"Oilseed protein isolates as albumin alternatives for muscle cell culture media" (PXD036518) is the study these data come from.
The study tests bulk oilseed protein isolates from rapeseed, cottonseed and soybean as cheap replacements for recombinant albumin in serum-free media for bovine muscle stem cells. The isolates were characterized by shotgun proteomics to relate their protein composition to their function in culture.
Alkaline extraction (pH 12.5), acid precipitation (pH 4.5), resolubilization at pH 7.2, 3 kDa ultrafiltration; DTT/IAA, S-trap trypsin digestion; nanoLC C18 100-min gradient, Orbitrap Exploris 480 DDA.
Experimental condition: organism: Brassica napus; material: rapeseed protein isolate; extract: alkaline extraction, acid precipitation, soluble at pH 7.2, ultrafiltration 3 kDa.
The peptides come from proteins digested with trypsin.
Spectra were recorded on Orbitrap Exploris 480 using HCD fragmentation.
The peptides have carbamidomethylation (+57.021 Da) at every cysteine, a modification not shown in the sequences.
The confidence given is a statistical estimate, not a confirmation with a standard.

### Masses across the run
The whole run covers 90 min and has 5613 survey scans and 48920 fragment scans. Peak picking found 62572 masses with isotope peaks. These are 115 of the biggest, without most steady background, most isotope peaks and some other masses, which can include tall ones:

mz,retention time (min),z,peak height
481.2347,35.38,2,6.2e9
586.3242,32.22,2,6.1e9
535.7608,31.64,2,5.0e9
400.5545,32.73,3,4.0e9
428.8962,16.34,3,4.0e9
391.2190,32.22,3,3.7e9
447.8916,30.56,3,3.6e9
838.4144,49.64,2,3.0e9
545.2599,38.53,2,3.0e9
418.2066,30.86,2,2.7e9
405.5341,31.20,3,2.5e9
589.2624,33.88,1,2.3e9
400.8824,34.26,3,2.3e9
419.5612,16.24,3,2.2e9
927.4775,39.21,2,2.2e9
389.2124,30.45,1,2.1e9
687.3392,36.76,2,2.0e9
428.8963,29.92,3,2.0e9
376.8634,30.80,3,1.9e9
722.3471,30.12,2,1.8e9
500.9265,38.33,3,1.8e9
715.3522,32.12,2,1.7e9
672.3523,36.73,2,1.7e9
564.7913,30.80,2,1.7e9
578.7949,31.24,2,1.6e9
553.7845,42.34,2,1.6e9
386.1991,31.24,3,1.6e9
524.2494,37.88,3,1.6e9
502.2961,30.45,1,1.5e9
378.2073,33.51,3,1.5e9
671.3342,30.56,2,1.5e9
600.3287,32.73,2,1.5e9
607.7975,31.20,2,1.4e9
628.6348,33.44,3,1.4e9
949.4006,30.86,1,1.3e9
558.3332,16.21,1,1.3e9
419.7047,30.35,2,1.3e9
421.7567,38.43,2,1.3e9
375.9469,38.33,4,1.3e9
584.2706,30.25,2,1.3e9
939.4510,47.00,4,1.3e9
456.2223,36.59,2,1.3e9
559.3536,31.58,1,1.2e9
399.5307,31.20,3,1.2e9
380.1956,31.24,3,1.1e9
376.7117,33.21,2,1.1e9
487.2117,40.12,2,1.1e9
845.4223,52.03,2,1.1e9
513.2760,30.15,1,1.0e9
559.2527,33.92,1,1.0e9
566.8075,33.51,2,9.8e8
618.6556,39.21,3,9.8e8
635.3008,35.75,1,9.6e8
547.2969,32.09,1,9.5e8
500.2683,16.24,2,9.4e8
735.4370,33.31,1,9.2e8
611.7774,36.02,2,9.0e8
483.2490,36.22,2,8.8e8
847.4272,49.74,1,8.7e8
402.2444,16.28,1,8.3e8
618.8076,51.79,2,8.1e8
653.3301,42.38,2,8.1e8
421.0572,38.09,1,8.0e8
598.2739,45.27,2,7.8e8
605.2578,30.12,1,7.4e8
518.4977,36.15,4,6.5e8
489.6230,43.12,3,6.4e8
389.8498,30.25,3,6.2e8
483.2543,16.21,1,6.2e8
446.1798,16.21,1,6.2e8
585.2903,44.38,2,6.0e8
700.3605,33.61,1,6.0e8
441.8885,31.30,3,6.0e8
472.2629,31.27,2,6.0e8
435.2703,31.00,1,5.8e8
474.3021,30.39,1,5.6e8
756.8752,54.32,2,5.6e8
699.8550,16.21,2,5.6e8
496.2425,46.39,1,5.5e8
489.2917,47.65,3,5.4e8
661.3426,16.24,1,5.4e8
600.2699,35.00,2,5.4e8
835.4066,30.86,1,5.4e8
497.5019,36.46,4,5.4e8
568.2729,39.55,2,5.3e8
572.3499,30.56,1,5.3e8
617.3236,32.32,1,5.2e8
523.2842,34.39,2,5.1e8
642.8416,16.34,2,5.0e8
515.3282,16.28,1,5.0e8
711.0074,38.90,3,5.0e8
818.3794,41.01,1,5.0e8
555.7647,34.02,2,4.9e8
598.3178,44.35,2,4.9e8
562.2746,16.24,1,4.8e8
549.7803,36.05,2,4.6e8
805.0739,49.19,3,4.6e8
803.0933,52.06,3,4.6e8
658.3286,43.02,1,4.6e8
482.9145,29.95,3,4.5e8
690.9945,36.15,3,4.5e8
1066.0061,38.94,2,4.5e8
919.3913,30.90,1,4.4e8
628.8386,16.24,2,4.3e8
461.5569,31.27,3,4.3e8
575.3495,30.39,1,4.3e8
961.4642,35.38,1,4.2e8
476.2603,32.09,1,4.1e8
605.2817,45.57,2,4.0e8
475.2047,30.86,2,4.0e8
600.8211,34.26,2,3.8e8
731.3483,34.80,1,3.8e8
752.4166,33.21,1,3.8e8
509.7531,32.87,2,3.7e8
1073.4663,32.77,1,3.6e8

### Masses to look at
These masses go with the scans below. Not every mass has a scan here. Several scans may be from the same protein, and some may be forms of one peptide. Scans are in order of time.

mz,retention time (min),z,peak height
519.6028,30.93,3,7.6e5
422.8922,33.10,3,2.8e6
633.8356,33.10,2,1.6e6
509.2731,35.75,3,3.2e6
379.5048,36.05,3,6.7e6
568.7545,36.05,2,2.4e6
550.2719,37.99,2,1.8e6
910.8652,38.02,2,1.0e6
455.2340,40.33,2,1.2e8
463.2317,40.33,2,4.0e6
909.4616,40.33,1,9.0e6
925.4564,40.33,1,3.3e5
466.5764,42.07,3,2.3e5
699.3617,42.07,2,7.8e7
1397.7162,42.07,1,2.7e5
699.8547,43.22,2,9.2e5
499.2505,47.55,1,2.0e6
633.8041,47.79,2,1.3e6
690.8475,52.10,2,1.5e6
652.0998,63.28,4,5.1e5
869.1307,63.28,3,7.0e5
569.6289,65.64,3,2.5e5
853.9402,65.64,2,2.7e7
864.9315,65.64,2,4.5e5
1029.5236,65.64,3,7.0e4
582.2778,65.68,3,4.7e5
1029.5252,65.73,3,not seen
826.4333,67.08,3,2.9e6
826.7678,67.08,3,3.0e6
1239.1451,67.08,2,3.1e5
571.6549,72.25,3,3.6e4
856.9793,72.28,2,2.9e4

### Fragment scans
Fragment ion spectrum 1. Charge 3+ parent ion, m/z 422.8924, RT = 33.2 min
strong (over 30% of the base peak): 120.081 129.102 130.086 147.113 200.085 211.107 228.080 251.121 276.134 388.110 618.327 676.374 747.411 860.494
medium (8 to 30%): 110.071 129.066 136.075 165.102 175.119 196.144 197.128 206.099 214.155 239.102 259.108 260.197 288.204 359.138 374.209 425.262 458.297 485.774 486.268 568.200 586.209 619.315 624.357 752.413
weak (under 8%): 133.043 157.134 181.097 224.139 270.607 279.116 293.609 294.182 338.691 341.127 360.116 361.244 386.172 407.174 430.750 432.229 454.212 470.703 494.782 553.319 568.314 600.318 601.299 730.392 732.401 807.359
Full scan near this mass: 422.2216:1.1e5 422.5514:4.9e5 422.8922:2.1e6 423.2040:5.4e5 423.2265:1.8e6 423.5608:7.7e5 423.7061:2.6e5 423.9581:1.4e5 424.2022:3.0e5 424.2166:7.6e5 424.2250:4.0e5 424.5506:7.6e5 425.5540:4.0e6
Likeliest peptide: MFQIAGSRTQK
Probability correct: 99%
Labelled peaks:
120.081 → immonium F
129.102 → y1-H2O
130.086 → y1-NH3
147.113 → y1
251.121 → a2
279.116 → b2
338.691 → y6 2+
374.209 → y7 2+
407.174 → b3
430.750 → y8 2+
485.774 → y9-H2O 2+
486.268 → y9-NH3 2+
494.782 → y9 2+
568.314 → y10 2+
676.374 → y6
747.411 → y7
860.494 → y8

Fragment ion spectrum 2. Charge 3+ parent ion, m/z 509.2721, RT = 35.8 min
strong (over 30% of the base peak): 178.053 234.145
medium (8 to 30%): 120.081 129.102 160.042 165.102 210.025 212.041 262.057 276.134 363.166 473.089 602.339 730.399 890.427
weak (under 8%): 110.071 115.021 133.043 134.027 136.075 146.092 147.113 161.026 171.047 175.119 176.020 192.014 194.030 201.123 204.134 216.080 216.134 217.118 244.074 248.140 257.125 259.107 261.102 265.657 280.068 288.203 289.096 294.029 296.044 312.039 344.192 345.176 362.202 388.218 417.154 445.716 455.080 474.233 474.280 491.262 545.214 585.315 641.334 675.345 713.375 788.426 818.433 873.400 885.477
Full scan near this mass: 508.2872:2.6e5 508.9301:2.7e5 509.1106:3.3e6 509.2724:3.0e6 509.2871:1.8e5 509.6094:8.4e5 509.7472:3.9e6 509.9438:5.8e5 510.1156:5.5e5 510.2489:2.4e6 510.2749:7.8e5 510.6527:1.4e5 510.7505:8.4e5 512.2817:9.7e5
Likeliest peptide: KQQQQPLTWPSGK
Probability correct: 45%
Labelled peaks:
120.081 → b2-H2O 2+
129.102 → y1-H2O
147.113 → y1
204.134 → y2
248.140 → b4-H2O 2+
388.218 → y4
641.334 → b5
675.345 → y6
788.426 → y7
885.477 → y8

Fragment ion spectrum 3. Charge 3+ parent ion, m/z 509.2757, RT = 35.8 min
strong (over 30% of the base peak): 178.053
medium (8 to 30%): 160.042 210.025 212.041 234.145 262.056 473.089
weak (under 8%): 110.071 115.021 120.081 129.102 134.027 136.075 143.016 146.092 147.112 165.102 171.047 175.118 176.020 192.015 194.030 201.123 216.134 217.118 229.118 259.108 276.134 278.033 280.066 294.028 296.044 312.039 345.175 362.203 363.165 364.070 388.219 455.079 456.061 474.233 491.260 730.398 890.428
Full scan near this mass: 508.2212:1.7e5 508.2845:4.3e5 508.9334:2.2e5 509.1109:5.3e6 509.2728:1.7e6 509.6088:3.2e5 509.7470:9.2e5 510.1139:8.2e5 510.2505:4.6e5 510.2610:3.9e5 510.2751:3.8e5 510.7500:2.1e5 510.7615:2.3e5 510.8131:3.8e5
Likeliest peptide: KQQQQPLTWPSGK
Probability correct: 30%
Labelled peaks:
120.081 → b2-H2O 2+
129.102 → y1-H2O
147.112 → y1
388.219 → y4

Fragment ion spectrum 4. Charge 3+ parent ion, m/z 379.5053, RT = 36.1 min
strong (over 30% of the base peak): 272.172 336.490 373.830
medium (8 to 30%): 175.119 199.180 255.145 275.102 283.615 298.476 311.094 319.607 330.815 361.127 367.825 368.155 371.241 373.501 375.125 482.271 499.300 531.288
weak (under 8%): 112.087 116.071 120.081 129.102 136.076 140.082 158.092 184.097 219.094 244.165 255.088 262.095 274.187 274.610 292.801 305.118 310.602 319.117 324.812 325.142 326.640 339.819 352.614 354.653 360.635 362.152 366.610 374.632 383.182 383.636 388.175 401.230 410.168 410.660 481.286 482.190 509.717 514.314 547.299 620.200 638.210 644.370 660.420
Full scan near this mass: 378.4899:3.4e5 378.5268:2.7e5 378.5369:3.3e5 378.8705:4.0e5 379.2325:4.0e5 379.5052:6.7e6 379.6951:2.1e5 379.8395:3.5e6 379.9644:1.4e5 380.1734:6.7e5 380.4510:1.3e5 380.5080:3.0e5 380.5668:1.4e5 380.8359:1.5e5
Likeliest peptide: ENQLDQVPR with a calcium ion in place of two protons (+37.947 Da) (unlocalised)
Probability correct: 90%
Labelled peaks:
112.087 → immonium R-NH3
158.092 → y1-NH3
175.119 → y1
255.145 → y2-NH3
272.172 → y2
298.476 → y7 3+
326.640 → y5 2+
336.490 → y8 3+
371.241 → y3
373.501 → parent-H2O 3+
373.830 → parent-NH3 3+
383.182 → y6 2+
481.286 → y4-H2O
482.271 → y4-NH3
499.300 → y4
620.200 → b5-H2O
638.210 → b5

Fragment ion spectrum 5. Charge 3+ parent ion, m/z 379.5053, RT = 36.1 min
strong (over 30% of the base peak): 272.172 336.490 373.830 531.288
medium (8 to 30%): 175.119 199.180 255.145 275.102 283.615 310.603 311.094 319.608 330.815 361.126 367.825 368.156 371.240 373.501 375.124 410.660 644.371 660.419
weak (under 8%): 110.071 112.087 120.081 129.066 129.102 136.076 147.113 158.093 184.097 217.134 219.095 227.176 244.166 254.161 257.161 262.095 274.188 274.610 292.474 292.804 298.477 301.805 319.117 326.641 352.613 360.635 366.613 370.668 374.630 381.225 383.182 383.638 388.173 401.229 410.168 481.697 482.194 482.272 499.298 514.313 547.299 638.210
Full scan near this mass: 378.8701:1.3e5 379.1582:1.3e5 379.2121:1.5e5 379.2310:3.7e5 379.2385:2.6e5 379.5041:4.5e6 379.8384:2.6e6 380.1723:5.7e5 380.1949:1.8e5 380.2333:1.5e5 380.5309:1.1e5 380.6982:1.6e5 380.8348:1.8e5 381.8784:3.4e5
Same precursor as scan 4 and at about the same time. Recurring here: scan 4's y1, y2, y3, y4, y5 2+, y6 2+, y7 3+ and y8 3+.
Likeliest peptide: ENQLDQVPR plus a calcium ion in place of two protons (+37.947 Da), site not determined
Probability correct: 90%
Labelled peaks:
112.087 → immonium R-NH3
158.093 → y1-NH3
175.119 → y1
254.161 → y2-H2O
255.145 → y2-NH3
272.172 → y2
298.477 → y7 3+
326.641 → y5 2+
336.490 → y8 3+
371.240 → y3
373.501 → parent-H2O 3+
373.830 → parent-NH3 3+
383.182 → y6 2+
482.272 → y4-NH3
499.298 → y4
638.210 → b5

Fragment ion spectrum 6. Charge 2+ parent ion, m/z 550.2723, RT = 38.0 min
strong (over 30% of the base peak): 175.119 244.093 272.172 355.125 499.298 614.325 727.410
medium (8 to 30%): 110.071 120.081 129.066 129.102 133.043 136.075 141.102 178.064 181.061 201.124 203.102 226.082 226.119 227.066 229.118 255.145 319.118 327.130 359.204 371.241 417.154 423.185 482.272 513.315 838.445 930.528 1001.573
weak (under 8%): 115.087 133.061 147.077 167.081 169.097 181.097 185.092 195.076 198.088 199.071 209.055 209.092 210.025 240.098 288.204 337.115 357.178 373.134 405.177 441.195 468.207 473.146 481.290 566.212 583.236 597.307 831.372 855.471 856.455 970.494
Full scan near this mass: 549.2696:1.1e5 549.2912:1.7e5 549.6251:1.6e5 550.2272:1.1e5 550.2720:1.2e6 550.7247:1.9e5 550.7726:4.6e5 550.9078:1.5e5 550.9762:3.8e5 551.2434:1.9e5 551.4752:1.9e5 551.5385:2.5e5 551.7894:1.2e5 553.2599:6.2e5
Compared with scan 4, the neutral mass is about 36.96 Da lighter. The peaks in common include scan 4's y1, y2, y3 and y4.
Likeliest peptide: ENQ(deam)LDQVPR
Probability correct: 95%
Labelled peaks:
175.119 → y1
201.124 → internal LD-CO
226.082 → b2-H2O
227.066 → b2-NH3
229.118 → internal LD
244.093 → b2
255.145 → y2-NH3
272.172 → y2
355.125 → b3-H2O
357.178 → internal NQ(deam)L
371.241 → y3
373.134 → b3
468.207 → b4-H2O
481.290 → y4-H2O
482.272 → y4-NH3
499.298 → y4
583.236 → b5-H2O
614.325 → y5
727.410 → y6
838.445 → y7-H2O
856.455 → y7
970.494 → y8

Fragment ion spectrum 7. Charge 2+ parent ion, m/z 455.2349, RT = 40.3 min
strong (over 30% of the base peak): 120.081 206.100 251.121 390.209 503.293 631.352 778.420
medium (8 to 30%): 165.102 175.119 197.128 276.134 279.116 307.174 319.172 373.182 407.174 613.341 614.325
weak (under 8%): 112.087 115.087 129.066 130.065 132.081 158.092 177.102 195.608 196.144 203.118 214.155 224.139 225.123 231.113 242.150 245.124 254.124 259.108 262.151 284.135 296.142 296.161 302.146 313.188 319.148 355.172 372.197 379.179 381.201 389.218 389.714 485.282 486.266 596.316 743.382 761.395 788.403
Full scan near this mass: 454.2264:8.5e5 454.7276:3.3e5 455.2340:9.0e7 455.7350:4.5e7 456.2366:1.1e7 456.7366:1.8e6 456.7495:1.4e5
Relative to scan 1, the neutral mass is about 357.20 Da lighter. The peaks in common include that scan's b2 and b3. Moved by the same mass, divided by the ion's charge: scan 1's y6 to 319.172 (y3 here), y7 to 390.209 (y4 here), y7 2+ to 195.608 (y4 2+ here), y8 to 503.293 (y5 here), y10 2+ to 389.714 (y7 2+ here).
Likeliest peptide: MFQIAGSR
Probability correct: 99%
Labelled peaks:
112.087 → immonium R-NH3
120.081 → immonium F
129.066 → internal AG
158.092 → y1-NH3
175.119 → y1
195.608 → y4 2+
214.155 → internal QI-CO
242.150 → internal QI
245.124 → y2-NH3
251.121 → a2
262.151 → y2
276.134 → internal FQ
279.116 → b2
302.146 → y3-NH3
307.174 → y6-H2O 2+
313.188 → internal QIA
319.172 → y3
372.197 → y4-H2O
373.182 → y4-NH3
379.179 → a3
381.201 → y7-NH3 2+
389.218 → internal FQI
389.714 → y7 2+
390.209 → y4
407.174 → b3
485.282 → y5-H2O
486.266 → y5-NH3
503.293 → y5
613.341 → y6-H2O
614.325 → y6-NH3
631.352 → y6
761.395 → y7-NH3
778.420 → y7

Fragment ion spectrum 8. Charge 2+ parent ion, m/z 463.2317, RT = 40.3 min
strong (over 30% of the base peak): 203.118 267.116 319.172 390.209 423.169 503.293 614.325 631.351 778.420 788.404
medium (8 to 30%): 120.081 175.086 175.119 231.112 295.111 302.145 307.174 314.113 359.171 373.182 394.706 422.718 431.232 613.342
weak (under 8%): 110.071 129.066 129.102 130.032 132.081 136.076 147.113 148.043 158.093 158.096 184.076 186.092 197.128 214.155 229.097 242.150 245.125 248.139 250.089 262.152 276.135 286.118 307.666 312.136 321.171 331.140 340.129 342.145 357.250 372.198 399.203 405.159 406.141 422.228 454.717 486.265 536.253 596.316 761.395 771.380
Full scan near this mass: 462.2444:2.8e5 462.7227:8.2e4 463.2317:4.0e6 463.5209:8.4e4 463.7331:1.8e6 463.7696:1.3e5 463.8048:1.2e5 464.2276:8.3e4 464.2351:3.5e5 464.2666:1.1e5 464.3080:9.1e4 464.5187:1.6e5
Relative to scan 7, the neutral mass is about 15.99 Da heavier. Shared peaks include that scan's y1, y2, y3, y4, y5, y6 and y7. Shifted by that mass: that scan's b2 to 295.111, b3 to 423.169.
Likeliest peptide: M(ox)FQIAGSR
Probability correct: 99%
Labelled peaks:
120.081 → immonium F
129.066 → internal AG
158.093 → y1-NH3
175.119 → y1
214.155 → internal QI-CO
231.112 → b2-CH4SO
242.150 → internal QI
245.125 → y2-NH3
248.139 → internal FQ-CO
262.152 → y2
267.116 → a2
276.135 → internal FQ
295.111 → b2
302.145 → y3-NH3
307.174 → y6-H2O 2+
307.666 → y6-NH3 2+
319.172 → y3
359.171 → b3-CH4SO
372.198 → y4-H2O
373.182 → y4-NH3
390.209 → y4
405.159 → b3-H2O
406.141 → b3-NH3
423.169 → b3
431.232 → parent-CH4SO 2+
454.717 → parent-NH3 2+
486.265 → y5-NH3
503.293 → y5
536.253 → b4
613.342 → y6-H2O
614.325 → y6-NH3
631.351 → y6
761.395 → y7-NH3
778.420 → y7

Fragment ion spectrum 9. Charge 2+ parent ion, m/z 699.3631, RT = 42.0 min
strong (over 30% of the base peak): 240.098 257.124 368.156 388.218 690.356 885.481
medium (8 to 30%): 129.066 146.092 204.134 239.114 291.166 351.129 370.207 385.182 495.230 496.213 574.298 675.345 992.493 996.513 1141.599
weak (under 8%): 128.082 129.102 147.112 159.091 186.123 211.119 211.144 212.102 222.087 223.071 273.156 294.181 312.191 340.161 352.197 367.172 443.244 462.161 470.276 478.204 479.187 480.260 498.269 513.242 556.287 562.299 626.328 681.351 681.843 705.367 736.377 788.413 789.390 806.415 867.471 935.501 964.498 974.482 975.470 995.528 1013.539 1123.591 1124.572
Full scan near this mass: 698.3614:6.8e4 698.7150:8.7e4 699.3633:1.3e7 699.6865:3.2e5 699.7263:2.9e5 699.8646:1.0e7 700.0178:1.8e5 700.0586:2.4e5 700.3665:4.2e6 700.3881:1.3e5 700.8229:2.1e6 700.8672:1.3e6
Likeliest peptide: QQQQPLTWPSGK
Probability correct: 99%
Labelled peaks:
129.102 → y1-H2O
147.112 → y1
159.091 → immonium W
186.123 → y2-H2O
204.134 → y2
211.144 → internal PL
239.114 → b2-H2O
240.098 → b2-NH3
257.124 → b2
273.156 → y3-H2O
291.166 → y3
294.181 → internal PLT-H2O
312.191 → internal PLT
367.172 → b3-H2O
368.156 → b3-NH3
370.207 → y4-H2O
385.182 → b3
388.218 → y4
443.244 → y8 2+
495.230 → b4-H2O
496.213 → b4-NH3
498.269 → y9-H2O 2+
513.242 → b4
556.287 → y5-H2O
562.299 → y10-H2O 2+
574.298 → y5
626.328 → y11-H2O 2+
675.345 → y6
690.356 → parent-H2O 2+
705.367 → b6-H2O
806.415 → b7-H2O
867.471 → y8-H2O
885.481 → y8
992.493 → b8-H2O
995.528 → y9-H2O
996.513 → y9-NH3
1013.539 → y9
1123.591 → y10-H2O
1124.572 → y10-NH3
1141.599 → y10

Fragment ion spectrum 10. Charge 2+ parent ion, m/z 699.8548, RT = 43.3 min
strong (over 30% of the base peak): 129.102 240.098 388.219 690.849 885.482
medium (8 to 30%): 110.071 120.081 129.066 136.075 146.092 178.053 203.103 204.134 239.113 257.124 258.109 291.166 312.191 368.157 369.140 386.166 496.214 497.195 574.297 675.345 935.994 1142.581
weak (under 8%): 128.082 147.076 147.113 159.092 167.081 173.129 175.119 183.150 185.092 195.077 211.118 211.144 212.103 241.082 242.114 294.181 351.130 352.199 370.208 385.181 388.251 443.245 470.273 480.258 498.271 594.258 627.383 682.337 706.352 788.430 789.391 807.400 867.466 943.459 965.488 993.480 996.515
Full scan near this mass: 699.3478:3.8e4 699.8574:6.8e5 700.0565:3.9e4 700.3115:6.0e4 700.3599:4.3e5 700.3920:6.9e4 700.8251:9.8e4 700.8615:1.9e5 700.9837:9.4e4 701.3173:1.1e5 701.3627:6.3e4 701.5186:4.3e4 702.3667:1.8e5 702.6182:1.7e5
Likeliest peptide: EQQQPLTWPSGK
Probability correct: 99%
Labelled peaks:
129.102 → y1-H2O
147.113 → y1
159.092 → immonium W
167.081 → internal PS-H2O
183.150 → internal PL-CO
185.092 → internal PS
204.134 → y2
211.144 → internal PL
240.098 → b2-H2O
241.082 → b2-NH3
242.114 → internal PSG
257.124 → internal QQ
258.109 → b2
291.166 → y3
294.181 → internal PLT-H2O
312.191 → internal PLT
368.157 → b3-H2O
369.140 → b3-NH3
370.208 → y4-H2O
385.181 → internal QQQ
386.166 → b3
388.219 → y4
443.245 → y8 2+
496.214 → b4-H2O
497.195 → b4-NH3
498.271 → y9-H2O 2+
574.297 → y5
675.345 → y6
690.849 → parent-H2O 2+
706.352 → b6-H2O
788.430 → y7
807.400 → b7-H2O
867.466 → y8-H2O
885.482 → y8
993.480 → b8-H2O
996.515 → y9-NH3

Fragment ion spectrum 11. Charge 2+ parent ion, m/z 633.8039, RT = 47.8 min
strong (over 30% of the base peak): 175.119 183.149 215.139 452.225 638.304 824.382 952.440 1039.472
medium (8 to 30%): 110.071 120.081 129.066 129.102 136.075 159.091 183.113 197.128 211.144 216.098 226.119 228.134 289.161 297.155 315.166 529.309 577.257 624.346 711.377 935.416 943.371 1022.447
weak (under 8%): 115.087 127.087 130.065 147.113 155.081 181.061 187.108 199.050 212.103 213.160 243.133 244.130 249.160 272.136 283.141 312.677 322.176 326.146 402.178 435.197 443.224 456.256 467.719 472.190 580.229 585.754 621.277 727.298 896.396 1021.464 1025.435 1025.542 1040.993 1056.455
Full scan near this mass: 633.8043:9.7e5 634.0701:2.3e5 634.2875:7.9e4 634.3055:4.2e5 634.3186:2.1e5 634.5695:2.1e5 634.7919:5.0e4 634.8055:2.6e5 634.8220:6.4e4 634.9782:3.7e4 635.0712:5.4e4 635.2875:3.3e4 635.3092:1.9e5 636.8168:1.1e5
Likeliest peptide: AGVSQWWYNR
Probability correct: 99%
Labelled peaks:
129.066 → b2
136.075 → immonium Y
159.091 → immonium W
175.119 → y1
187.108 → internal VS
216.098 → internal SQ
226.119 → internal GVS-H2O
228.134 → b3
244.130 → internal GVS
272.136 → y2-NH3
289.161 → y2
297.155 → b4-H2O
315.166 → b4
402.178 → internal SQW
435.197 → y3-NH3
443.224 → b5
452.225 → y3
621.277 → y4-NH3
638.304 → y4
824.382 → y5
935.416 → y6-NH3
952.440 → y6
1021.464 → y7-H2O
1022.447 → y7-NH3
1039.472 → y7

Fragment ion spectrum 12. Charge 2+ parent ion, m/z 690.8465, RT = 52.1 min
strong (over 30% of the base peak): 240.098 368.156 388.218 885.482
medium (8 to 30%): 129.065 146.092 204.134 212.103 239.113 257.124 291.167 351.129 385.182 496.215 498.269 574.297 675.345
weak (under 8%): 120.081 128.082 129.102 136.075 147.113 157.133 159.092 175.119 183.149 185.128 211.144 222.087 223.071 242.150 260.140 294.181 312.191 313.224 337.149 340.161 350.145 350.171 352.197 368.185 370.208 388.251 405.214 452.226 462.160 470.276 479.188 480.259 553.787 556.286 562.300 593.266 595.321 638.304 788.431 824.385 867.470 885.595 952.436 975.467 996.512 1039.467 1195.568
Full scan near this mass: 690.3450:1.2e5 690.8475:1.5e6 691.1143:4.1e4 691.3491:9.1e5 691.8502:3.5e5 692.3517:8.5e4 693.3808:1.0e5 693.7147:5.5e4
Compared with scan 9, this peptide measures about 17.03 Da lighter. The peaks in common include that scan's y1, y2, y3, y4, y5, y6 and y8. Shifted by that mass: scan 9's b2 to 240.098, b3 to 368.156, b4 to 496.215.
Likeliest peptide: (pyro)-QQQQPLTWPSGK
Probability correct: 99%
Labelled peaks:
129.102 → y1-H2O
147.113 → y1
159.092 → immonium W
183.149 → internal PL-CO
204.134 → y2
211.144 → internal PL
212.103 → a2
222.087 → b2-H2O
223.071 → b2-NH3
240.098 → b2
257.124 → internal QQ
291.167 → y3
294.181 → internal PLT-H2O
312.191 → internal PLT
340.161 → a3
350.145 → b3-H2O
351.129 → b3-NH3
368.156 → b3
370.208 → y4-H2O
385.182 → internal QQQ
388.218 → y4
479.188 → b4-NH3
496.215 → b4
498.269 → y9-H2O 2+
556.286 → y5-H2O
562.300 → y10-H2O 2+
574.297 → y5
593.266 → b5
595.321 → internal PLTWP
675.345 → y6
788.431 → y7
867.470 → y8-H2O
885.482 → y8
975.467 → b8-H2O
996.512 → y9-NH3

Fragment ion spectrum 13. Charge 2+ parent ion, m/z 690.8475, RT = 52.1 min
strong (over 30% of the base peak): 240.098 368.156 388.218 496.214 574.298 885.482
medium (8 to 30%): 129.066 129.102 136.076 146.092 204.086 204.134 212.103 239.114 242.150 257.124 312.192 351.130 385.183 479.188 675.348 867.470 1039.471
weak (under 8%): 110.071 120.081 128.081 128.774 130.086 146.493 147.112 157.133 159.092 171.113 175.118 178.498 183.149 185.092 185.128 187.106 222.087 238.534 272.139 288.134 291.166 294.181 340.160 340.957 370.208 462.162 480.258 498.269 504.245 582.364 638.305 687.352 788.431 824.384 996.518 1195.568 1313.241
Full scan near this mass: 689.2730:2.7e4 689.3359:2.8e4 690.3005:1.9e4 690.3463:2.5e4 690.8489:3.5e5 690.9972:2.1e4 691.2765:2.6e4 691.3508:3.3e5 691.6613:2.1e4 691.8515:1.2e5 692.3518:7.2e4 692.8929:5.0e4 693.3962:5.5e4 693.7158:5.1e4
The same precursor as scan 12 and at about the same time. Recurring here: scan 12's y1, y2, y3, y4, y5, y6, y7 and y8.
Likeliest peptide: (pyro)-QQQQPLTWPSGK
Probability correct: 99%
Labelled peaks:
129.102 → y1-H2O
130.086 → y1-NH3
147.112 → y1
159.092 → immonium W
185.092 → internal PS
187.106 → y2-NH3
204.134 → y2
212.103 → a2
222.087 → b2-H2O
240.098 → b2
257.124 → internal QQ
288.134 → internal TW
291.166 → y3
294.181 → internal PLT-H2O
312.192 → internal PLT
340.160 → a3
351.130 → b3-NH3
368.156 → b3
370.208 → y4-H2O
385.183 → internal QQQ
388.218 → y4
479.188 → b4-NH3
496.214 → b4
498.269 → y9-H2O 2+
574.298 → y5
675.348 → y6
788.431 → y7
867.470 → y8-H2O
885.482 → y8
996.518 → y9-NH3

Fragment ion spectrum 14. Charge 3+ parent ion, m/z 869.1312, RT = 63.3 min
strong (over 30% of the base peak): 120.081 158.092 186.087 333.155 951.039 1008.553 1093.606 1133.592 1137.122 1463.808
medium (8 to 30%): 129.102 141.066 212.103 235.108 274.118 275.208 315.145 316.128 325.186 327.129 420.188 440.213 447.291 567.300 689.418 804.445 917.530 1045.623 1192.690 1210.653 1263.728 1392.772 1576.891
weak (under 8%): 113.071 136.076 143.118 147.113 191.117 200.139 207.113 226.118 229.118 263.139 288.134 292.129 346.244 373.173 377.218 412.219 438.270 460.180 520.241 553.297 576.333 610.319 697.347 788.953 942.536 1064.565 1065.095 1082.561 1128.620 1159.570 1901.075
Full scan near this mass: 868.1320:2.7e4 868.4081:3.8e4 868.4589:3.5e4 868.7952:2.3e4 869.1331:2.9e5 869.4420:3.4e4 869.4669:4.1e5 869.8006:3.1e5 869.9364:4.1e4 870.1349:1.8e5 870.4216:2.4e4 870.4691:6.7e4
Likeliest peptide: NAFSGIDPNIIAEAFKIDIETAKK
Probability correct: 99%
Labelled peaks:
120.081 → immonium F
129.102 → y1-H2O
147.113 → y1
158.092 → a2
186.087 → b2
200.139 → internal AK
207.113 → internal FS-CO
212.103 → internal PN
229.118 → internal ID
235.108 → internal FS
274.118 → internal FSG-H2O
275.208 → y2
292.129 → internal FSG
315.145 → b3-H2O
316.128 → b3-NH3
325.186 → internal PNI
327.129 → internal DPN
333.155 → b3
346.244 → y3
373.173 → internal SGID
420.188 → b4
438.270 → internal PNII
440.213 → internal IDPN
447.291 → y4
460.180 → b5-NH3
576.333 → y5
689.418 → y6
788.953 → y14 2+
804.445 → y7
917.530 → y8
951.039 → y17 2+
1008.553 → y18 2+
1045.623 → y9
1065.095 → y19 2+
1093.606 → y20 2+
1137.122 → y21 2+
1192.690 → y10
1210.653 → y22 2+
1263.728 → y11
1392.772 → y12
1463.808 → y13
1576.891 → y14
1901.075 → y17

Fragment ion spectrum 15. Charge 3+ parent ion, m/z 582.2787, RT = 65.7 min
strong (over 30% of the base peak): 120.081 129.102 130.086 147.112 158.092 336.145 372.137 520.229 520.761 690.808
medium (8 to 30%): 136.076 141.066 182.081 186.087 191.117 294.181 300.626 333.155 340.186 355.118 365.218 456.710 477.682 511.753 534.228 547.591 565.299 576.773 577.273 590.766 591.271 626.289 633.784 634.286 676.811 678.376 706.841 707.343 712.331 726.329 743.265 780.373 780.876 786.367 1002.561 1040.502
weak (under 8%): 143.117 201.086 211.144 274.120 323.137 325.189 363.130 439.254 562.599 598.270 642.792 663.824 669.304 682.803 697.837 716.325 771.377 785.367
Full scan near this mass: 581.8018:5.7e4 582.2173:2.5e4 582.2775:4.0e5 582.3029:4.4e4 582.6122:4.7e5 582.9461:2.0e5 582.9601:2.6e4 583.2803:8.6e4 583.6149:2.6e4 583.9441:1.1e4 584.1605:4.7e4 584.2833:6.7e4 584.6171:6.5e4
Against scan 14, the neutral mass is about 860.56 Da lighter. Recurring here: that scan's b2, b3 and y1. Shifted by that mass, divided by the ion's charge: that scan's y21 2+ to 706.841 (y13 2+ here), y22 2+ to 780.373 (y14 2+ here).
Likeliest peptide: NAFSGIDPNIIAEAFK with a calcium ion in place of two protons (+37.947 Da); the site is not settled
Probability correct: 90%
Labelled peaks:
120.081 → immonium F
129.102 → y1-H2O
130.086 → y1-NH3
147.112 → y1
158.092 → a2
186.087 → b2
294.181 → y2
325.189 → internal PNI
333.155 → b3
365.218 → y3
565.299 → y5
678.376 → y6
697.837 → y13-H2O 2+
706.841 → y13 2+
707.343 → y13 2+ isotope
743.265 → b7
780.373 → y14 2+
780.876 → y14 2+ isotope
1002.561 → y9

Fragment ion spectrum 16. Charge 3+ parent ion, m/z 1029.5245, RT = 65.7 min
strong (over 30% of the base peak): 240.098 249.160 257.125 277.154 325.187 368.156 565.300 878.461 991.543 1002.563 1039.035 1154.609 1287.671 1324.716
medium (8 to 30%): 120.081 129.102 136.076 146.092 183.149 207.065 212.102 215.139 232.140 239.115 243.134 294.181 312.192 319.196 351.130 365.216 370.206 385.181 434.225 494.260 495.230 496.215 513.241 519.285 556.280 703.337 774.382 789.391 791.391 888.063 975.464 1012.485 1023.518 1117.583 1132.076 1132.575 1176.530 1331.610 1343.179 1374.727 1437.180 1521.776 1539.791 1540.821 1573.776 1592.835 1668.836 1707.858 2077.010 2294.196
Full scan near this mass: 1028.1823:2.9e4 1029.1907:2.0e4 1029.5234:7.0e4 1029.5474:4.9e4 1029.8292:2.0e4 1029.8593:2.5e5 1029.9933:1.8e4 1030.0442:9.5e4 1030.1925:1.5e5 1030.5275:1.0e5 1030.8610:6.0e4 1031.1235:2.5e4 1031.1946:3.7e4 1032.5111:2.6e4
Relative to scan 9, this peptide measures about 1688.84 Da heavier. Shared peaks include that scan's b2, b3 and b4.
Likeliest peptide: QQQQPLTWPSGKN(deam)AFSGIDPNIIAEAFK
Probability correct: 98%
Labelled peaks:
120.081 → immonium F
129.102 → y1-H2O
212.102 → internal PN
215.139 → internal LT
239.115 → b2-H2O
240.098 → b2-NH3
257.125 → b2
277.154 → y2-NH3
294.181 → y2
312.192 → internal PLT
325.187 → internal PNI
365.216 → y3
368.156 → b3-NH3
370.206 → internal PSGK
385.181 → b3
494.260 → y4
495.230 → b4-H2O
496.215 → b4-NH3
513.241 → b4
565.300 → y5
774.382 → b14-H2O 2+
1002.563 → y9
1023.518 → parent-H2O 3+
1039.035 → y20 2+
1117.583 → y10
1132.076 → y21 2+
1132.575 → y21 2+ isotope
1343.179 → y25-NH3 2+
1374.727 → y13
1521.776 → y14
1592.835 → y15
1707.858 → y16

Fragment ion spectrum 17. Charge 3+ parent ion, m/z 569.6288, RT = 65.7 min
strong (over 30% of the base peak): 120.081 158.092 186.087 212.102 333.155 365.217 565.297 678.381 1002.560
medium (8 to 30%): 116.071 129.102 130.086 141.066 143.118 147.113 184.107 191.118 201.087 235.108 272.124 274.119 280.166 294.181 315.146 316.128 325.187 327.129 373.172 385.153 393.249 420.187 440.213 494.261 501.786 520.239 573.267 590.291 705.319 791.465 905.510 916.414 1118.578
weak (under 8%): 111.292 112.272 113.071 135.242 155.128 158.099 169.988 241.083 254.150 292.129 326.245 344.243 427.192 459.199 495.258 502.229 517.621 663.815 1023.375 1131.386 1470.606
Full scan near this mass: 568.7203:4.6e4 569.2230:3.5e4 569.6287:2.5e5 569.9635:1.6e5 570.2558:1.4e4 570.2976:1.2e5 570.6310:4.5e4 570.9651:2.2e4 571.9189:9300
Against scan 15, this peptide measures about 37.95 Da lighter. The peaks in common include scan 15's b2, b3, y1, y2, y3, y5, y6 and y9. Shifted by that mass: that scan's b7 to 705.319.
Likeliest peptide: NAFSGIDPNIIAEAFK
Probability correct: 99%
Labelled peaks:
120.081 → immonium F
129.102 → y1-H2O
130.086 → y1-NH3
147.113 → y1
158.092 → a2
184.107 → internal PN-CO
186.087 → b2
201.087 → internal AE
212.102 → internal PN
235.108 → internal FS
272.124 → internal AEA
274.119 → internal FSG-H2O
292.129 → internal FSG
294.181 → y2
315.146 → b3-H2O
316.128 → b3-NH3
325.187 → internal PNI
327.129 → internal DPN
333.155 → b3
365.217 → y3
373.172 → internal SGID
420.187 → b4
440.213 → internal IDPN
459.199 → b5-H2O
494.261 → y4
501.786 → y9 2+
565.297 → y5
573.267 → b6-NH3
590.291 → b6
678.381 → y6
705.319 → b7
791.465 → y7
905.510 → y8
916.414 → b9
1002.560 → y9

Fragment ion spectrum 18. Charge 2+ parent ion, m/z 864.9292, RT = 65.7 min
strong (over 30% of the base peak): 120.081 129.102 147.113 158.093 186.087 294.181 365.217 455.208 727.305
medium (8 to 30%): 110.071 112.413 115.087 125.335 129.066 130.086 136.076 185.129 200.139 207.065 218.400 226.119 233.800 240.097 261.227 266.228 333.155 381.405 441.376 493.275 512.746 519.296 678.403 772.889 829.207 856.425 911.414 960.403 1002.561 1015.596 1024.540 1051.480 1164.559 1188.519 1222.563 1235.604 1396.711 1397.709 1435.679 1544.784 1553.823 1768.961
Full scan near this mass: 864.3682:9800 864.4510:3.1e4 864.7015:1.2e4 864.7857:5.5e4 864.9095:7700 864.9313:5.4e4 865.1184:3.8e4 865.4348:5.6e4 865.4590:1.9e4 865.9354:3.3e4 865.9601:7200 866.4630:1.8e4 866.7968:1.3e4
Compared with scan 17, the neutral mass is about 21.98 Da heavier. Shared peaks include scan 17's b2, b3, y1, y2, y3 and y9. Moved by the same mass: scan 17's b7 to 727.305.
Likeliest peptide: NAFSGIDPNIIAEAFK with a sodium ion in place of a proton (+21.982 Da) (unlocalised)
Probability correct: 90%
Labelled peaks:
120.081 → immonium F
129.102 → y1-H2O
130.086 → y1-NH3
147.113 → y1
158.093 → a2
185.129 → internal IA
186.087 → b2
294.181 → y2
333.155 → b3
365.217 → y3
493.275 → y9-NH3 2+
727.305 → b7
856.425 → parent-NH3 2+
1002.561 → y9
1051.480 → b10
1164.559 → b11
1235.604 → b12
1396.711 → y13
1397.709 → y13 isotope
1435.679 → b14

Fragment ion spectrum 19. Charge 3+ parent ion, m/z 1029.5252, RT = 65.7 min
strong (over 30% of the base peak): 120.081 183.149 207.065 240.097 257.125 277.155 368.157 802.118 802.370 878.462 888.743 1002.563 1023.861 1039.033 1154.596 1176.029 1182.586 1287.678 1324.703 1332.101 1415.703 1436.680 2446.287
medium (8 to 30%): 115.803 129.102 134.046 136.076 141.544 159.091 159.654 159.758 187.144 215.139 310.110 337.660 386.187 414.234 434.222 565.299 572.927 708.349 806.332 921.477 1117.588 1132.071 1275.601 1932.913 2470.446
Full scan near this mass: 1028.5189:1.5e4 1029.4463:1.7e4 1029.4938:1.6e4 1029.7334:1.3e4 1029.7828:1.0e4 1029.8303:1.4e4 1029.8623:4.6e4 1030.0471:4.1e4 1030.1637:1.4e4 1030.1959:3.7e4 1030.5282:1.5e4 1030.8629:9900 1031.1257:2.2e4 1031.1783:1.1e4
Same precursor as scan 16 and at about the same time. Shared peaks include that scan's b2, y5, y9, y10, y20 2+ and y21 2+.
Likeliest peptide: QQQQPLTWPSGKN(deam)AFSGIDPNIIAEAFK
Probability correct: 80%
Labelled peaks:
120.081 → immonium F
129.102 → y1-H2O
159.091 → immonium W
240.097 → b2-NH3
257.125 → b2
277.155 → y2-NH3
368.157 → b3-NH3
565.299 → y5
1002.563 → y9
1023.861 → parent-NH3 3+
1039.033 → y20 2+
1117.588 → y10
1132.071 → y21 2+
1182.586 → y22 2+
1287.678 → y12

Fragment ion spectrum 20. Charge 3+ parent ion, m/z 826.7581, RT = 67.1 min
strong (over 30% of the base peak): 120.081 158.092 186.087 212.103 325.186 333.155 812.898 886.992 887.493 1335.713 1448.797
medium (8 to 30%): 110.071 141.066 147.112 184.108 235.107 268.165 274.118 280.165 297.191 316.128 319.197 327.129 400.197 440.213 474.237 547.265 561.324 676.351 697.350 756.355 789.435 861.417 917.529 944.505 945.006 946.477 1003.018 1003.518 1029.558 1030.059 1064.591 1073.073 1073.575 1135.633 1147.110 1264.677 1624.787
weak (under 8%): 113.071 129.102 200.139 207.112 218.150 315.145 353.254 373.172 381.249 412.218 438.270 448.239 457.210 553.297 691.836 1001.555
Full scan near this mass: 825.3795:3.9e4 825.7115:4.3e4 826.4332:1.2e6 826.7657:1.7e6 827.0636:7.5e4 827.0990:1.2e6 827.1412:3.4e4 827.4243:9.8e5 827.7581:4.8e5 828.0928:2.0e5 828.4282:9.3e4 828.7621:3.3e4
Likeliest peptide: NAFSGIDPNIIAEAFKIDIETAK isolated at M+1
Probability correct: 45%
Next best: NAFSGIDPN(deam)IIAEAFKIDIETAK, probability 25%
Labelled peaks under the best match:
120.081 → immonium F
129.102 → y1-H2O
147.112 → y1
158.092 → a2
184.108 → internal PN-CO
186.087 → b2
200.139 → y2-H2O
207.112 → internal FS-CO
212.103 → internal PN
218.150 → y2
235.107 → internal FS
315.145 → b3-H2O
316.128 → b3-NH3
319.197 → y3
325.186 → internal PNI
327.129 → internal DPN
333.155 → b3
373.172 → internal SGID
438.270 → internal PNII
440.213 → internal IDPN
448.239 → y4
561.324 → y5
676.351 → y6
789.435 → y7
886.992 → y16 2+
887.493 → y16 2+ isotope
917.529 → y8
944.505 → y17 2+
945.006 → y17 2+ isotope
1029.558 → y19 2+
1030.059 → y19 2+ isotope
1064.591 → y9
1073.073 → y20 2+
1073.575 → y20 2+ isotope
1135.633 → y10
1264.677 → y11
1335.713 → y12
1448.797 → y13

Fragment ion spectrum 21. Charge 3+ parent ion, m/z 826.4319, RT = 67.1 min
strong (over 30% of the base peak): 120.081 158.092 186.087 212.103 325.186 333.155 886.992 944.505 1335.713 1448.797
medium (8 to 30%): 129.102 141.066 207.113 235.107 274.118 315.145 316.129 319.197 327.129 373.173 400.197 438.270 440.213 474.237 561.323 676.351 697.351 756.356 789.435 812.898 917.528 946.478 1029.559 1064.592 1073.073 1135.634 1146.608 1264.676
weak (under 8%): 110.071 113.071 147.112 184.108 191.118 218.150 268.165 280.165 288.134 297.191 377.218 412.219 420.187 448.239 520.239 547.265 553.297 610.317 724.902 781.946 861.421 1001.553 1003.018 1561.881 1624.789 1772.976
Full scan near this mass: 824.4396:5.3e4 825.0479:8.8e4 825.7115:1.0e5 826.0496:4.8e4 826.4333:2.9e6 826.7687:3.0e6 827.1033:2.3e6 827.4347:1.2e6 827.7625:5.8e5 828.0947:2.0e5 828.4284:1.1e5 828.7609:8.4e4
Relative to scan 14, this peptide measures about 128.10 Da lighter. Shared peaks include that scan's b2, b3, b4 and y1. Moved by the same mass: scan 14's y3 to 218.150 (y2 here), y4 to 319.197 (y3 here), y5 to 448.239 (y4 here), y6 to 561.323 (y5 here), y7 to 676.351 (y6 here).
Likeliest peptide: NAFSGIDPNIIAEAFKIDIETAK
Probability correct: 99%
Labelled peaks:
120.081 → immonium F
129.102 → y1-H2O
147.112 → y1
158.092 → a2
184.108 → internal PN-CO
186.087 → b2
207.113 → internal FS-CO
212.103 → internal PN
218.150 → y2
235.107 → internal FS
315.145 → b3-H2O
316.129 → b3-NH3
319.197 → y3
325.186 → internal PNI
327.129 → internal DPN
333.155 → b3
373.173 → internal SGID
420.187 → b4
438.270 → internal PNII
440.213 → internal IDPN
448.239 → y4
561.323 → y5
676.351 → y6
724.902 → y13 2+
789.435 → y7
886.992 → y16 2+
917.528 → y8
944.505 → y17 2+
1029.559 → y19 2+
1064.592 → y9
1073.073 → y20 2+
1135.634 → y10
1146.608 → y21 2+
1264.676 → y11
1335.713 → y12
1448.797 → y13
1561.881 → y14
1772.976 → y16

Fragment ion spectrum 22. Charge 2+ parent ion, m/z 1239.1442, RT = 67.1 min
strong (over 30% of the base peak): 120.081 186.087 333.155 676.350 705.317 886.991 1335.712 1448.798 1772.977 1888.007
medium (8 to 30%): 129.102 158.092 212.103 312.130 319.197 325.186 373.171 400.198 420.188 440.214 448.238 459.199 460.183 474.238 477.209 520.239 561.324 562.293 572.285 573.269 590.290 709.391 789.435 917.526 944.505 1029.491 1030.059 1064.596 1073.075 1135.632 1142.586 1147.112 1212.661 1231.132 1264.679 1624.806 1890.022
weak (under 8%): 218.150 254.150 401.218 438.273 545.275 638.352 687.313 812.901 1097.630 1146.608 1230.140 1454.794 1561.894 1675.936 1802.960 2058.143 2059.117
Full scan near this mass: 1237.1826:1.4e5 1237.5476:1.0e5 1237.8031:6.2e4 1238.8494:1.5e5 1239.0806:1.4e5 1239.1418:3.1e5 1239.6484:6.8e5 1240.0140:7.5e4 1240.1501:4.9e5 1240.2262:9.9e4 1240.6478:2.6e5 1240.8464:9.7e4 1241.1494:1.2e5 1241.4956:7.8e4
Same neutral mass as scan 21, at another charge and at about the same time. Recurring here: scan 21's y12, y13, y14, y16, y16 2+, y17 2+, y20 2+ and y21 2+.
Likeliest peptide: NAFSGIDPNIIAEAFKIDIETAK
Probability correct: 99%
Labelled peaks:
120.081 → immonium F
129.102 → y1-H2O
158.092 → a2
186.087 → b2
212.103 → internal PN
218.150 → y2
319.197 → y3
325.186 → internal PNI
333.155 → b3
373.171 → internal SGID
420.188 → b4
438.273 → internal PNII
440.214 → internal IDPN
448.238 → y4
459.199 → b5-H2O
460.183 → b5-NH3
477.209 → b5
561.324 → y5
572.285 → b6-H2O
573.269 → b6-NH3
590.290 → b6
638.352 → internal PNIIAE
676.350 → y6
687.313 → b7-H2O
705.317 → b7
789.435 → y7
886.991 → y16 2+
917.526 → y8
944.505 → y17 2+
1029.491 → b10
1064.596 → y9
1073.075 → y20 2+
1135.632 → y10
1142.586 → b11
1146.608 → y21 2+
1230.140 → parent-H2O 2+
1264.679 → y11
1335.712 → y12
1448.798 → y13
1561.894 → y14
1675.936 → y15
1772.977 → y16
1888.007 → y17

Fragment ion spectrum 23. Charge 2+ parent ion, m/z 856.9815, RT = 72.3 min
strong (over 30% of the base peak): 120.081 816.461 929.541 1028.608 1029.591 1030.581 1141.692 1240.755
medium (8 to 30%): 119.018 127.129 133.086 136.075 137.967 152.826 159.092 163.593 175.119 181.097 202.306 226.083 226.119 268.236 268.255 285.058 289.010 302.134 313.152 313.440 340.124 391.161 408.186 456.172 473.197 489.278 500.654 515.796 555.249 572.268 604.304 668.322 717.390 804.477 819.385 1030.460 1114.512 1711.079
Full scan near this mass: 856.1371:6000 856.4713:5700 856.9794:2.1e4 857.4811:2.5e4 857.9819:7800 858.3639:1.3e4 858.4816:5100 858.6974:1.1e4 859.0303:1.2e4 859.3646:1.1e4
Likeliest peptide: GNSDVVIVIVLDVTNR
Probability correct: 98%
Labelled peaks:
175.119 → y1
302.134 → internal SDV
456.172 → b5-NH3
473.197 → b5
489.278 → y4
572.268 → b6
604.304 → y5
668.322 → b7-NH3
717.390 → y6
816.461 → y7
929.541 → y8
1028.608 → y9
1141.692 → y10
1240.755 → y11

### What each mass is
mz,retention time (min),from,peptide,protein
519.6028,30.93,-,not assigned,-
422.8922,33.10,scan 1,MFQIAGSRTQK,11S globulin (A0A078FAN5)
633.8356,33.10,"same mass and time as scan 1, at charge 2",MFQIAGSRTQK,11S globulin (A0A078FAN5)
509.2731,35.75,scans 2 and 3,KQQQQPLTWPSGK (only a guess),"11S globulin (A0A078FAN5), if the peptide is right"
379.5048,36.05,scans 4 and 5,"ENQLDQVPR, carrying a calcium ion in place of two protons (+37.947 Da) at an undetermined site",11S globulin (A0A078FAN5)
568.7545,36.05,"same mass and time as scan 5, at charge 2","ENQLDQVPR plus a calcium ion in place of two protons (+37.947 Da), site not determined",11S globulin (A0A078FAN5)
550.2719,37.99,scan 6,ENQ(deam)LDQVPR,11S globulin (A0A078FAN5)
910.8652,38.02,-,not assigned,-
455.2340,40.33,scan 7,MFQIAGSR,11S globulin (A0A078FAN5)
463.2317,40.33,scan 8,M(ox)FQIAGSR,11S globulin (A0A078FAN5)
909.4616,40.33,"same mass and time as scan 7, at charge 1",MFQIAGSR,11S globulin (A0A078FAN5)
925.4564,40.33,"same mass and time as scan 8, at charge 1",M(ox)FQIAGSR,11S globulin (A0A078FAN5)
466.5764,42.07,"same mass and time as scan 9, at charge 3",QQQQPLTWPSGK,11S globulin (A0A078FAN5)
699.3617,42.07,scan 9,QQQQPLTWPSGK,11S globulin (A0A078FAN5)
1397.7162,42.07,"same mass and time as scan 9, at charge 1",QQQQPLTWPSGK,11S globulin (A0A078FAN5)
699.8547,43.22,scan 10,EQQQPLTWPSGK,11S globulin (A0A078FAN5) (or a close relative)
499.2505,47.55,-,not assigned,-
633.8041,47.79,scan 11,AGVSQWWYNR,11S globulin (A0A078FAN5)
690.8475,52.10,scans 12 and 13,(pyro)-QQQQPLTWPSGK,11S globulin (A0A078FAN5)
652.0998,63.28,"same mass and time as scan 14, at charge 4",NAFSGIDPNIIAEAFKIDIETAKK,11S globulin (A0A078FAN5)
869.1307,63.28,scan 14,NAFSGIDPNIIAEAFKIDIETAKK,11S globulin (A0A078FAN5)
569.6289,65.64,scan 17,NAFSGIDPNIIAEAFK,11S globulin (A0A078FAN5)
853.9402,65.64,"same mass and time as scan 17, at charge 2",NAFSGIDPNIIAEAFK,11S globulin (A0A078FAN5)
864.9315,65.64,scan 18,NAFSGIDPNIIAEAFK + a sodium ion in place of a proton (+21.982 Da) (site open),11S globulin (A0A078FAN5)
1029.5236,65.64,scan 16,QQQQPLTWPSGKN(deam)AFSGIDPNIIAEAFK,11S globulin (A0A078FAN5)
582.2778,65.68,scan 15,"NAFSGIDPNIIAEAFK and a calcium ion in place of two protons (+37.947 Da), position not fixed by the fragments",11S globulin (A0A078FAN5)
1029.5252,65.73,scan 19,QQQQPLTWPSGKN(deam)AFSGIDPNIIAEAFK (uncertain),"11S globulin (A0A078FAN5), if the peptide is right"
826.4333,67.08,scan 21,NAFSGIDPNIIAEAFKIDIETAK,11S globulin (A0A078FAN5)
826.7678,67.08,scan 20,NAFSGIDPNIIAEAFKIDIETAK isolated at M+1 (only a guess),"11S globulin (A0A078FAN5), if the peptide is right"
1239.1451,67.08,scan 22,NAFSGIDPNIIAEAFKIDIETAK,11S globulin (A0A078FAN5)
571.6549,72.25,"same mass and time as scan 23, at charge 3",GNSDVVIVIVLDVTNR,11S globulin (A0A078FAN5)
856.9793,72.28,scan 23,GNSDVVIVIVLDVTNR,11S globulin (A0A078FAN5)

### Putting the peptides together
- Scans 1, 4, 5, 6, 7, 8, 9, 10, 11, 12, 13, 14, 15, 16, 17, 18, 21, 22 and 23: 11 peptides of 11S globulin (BnaC08g43570D, A0A078FAN5). These scans cover residues 151-232 of its 446 residues. 1 of the peptides could also come from a close relative. Scans 2, 3, 19 and 20 may belong here too.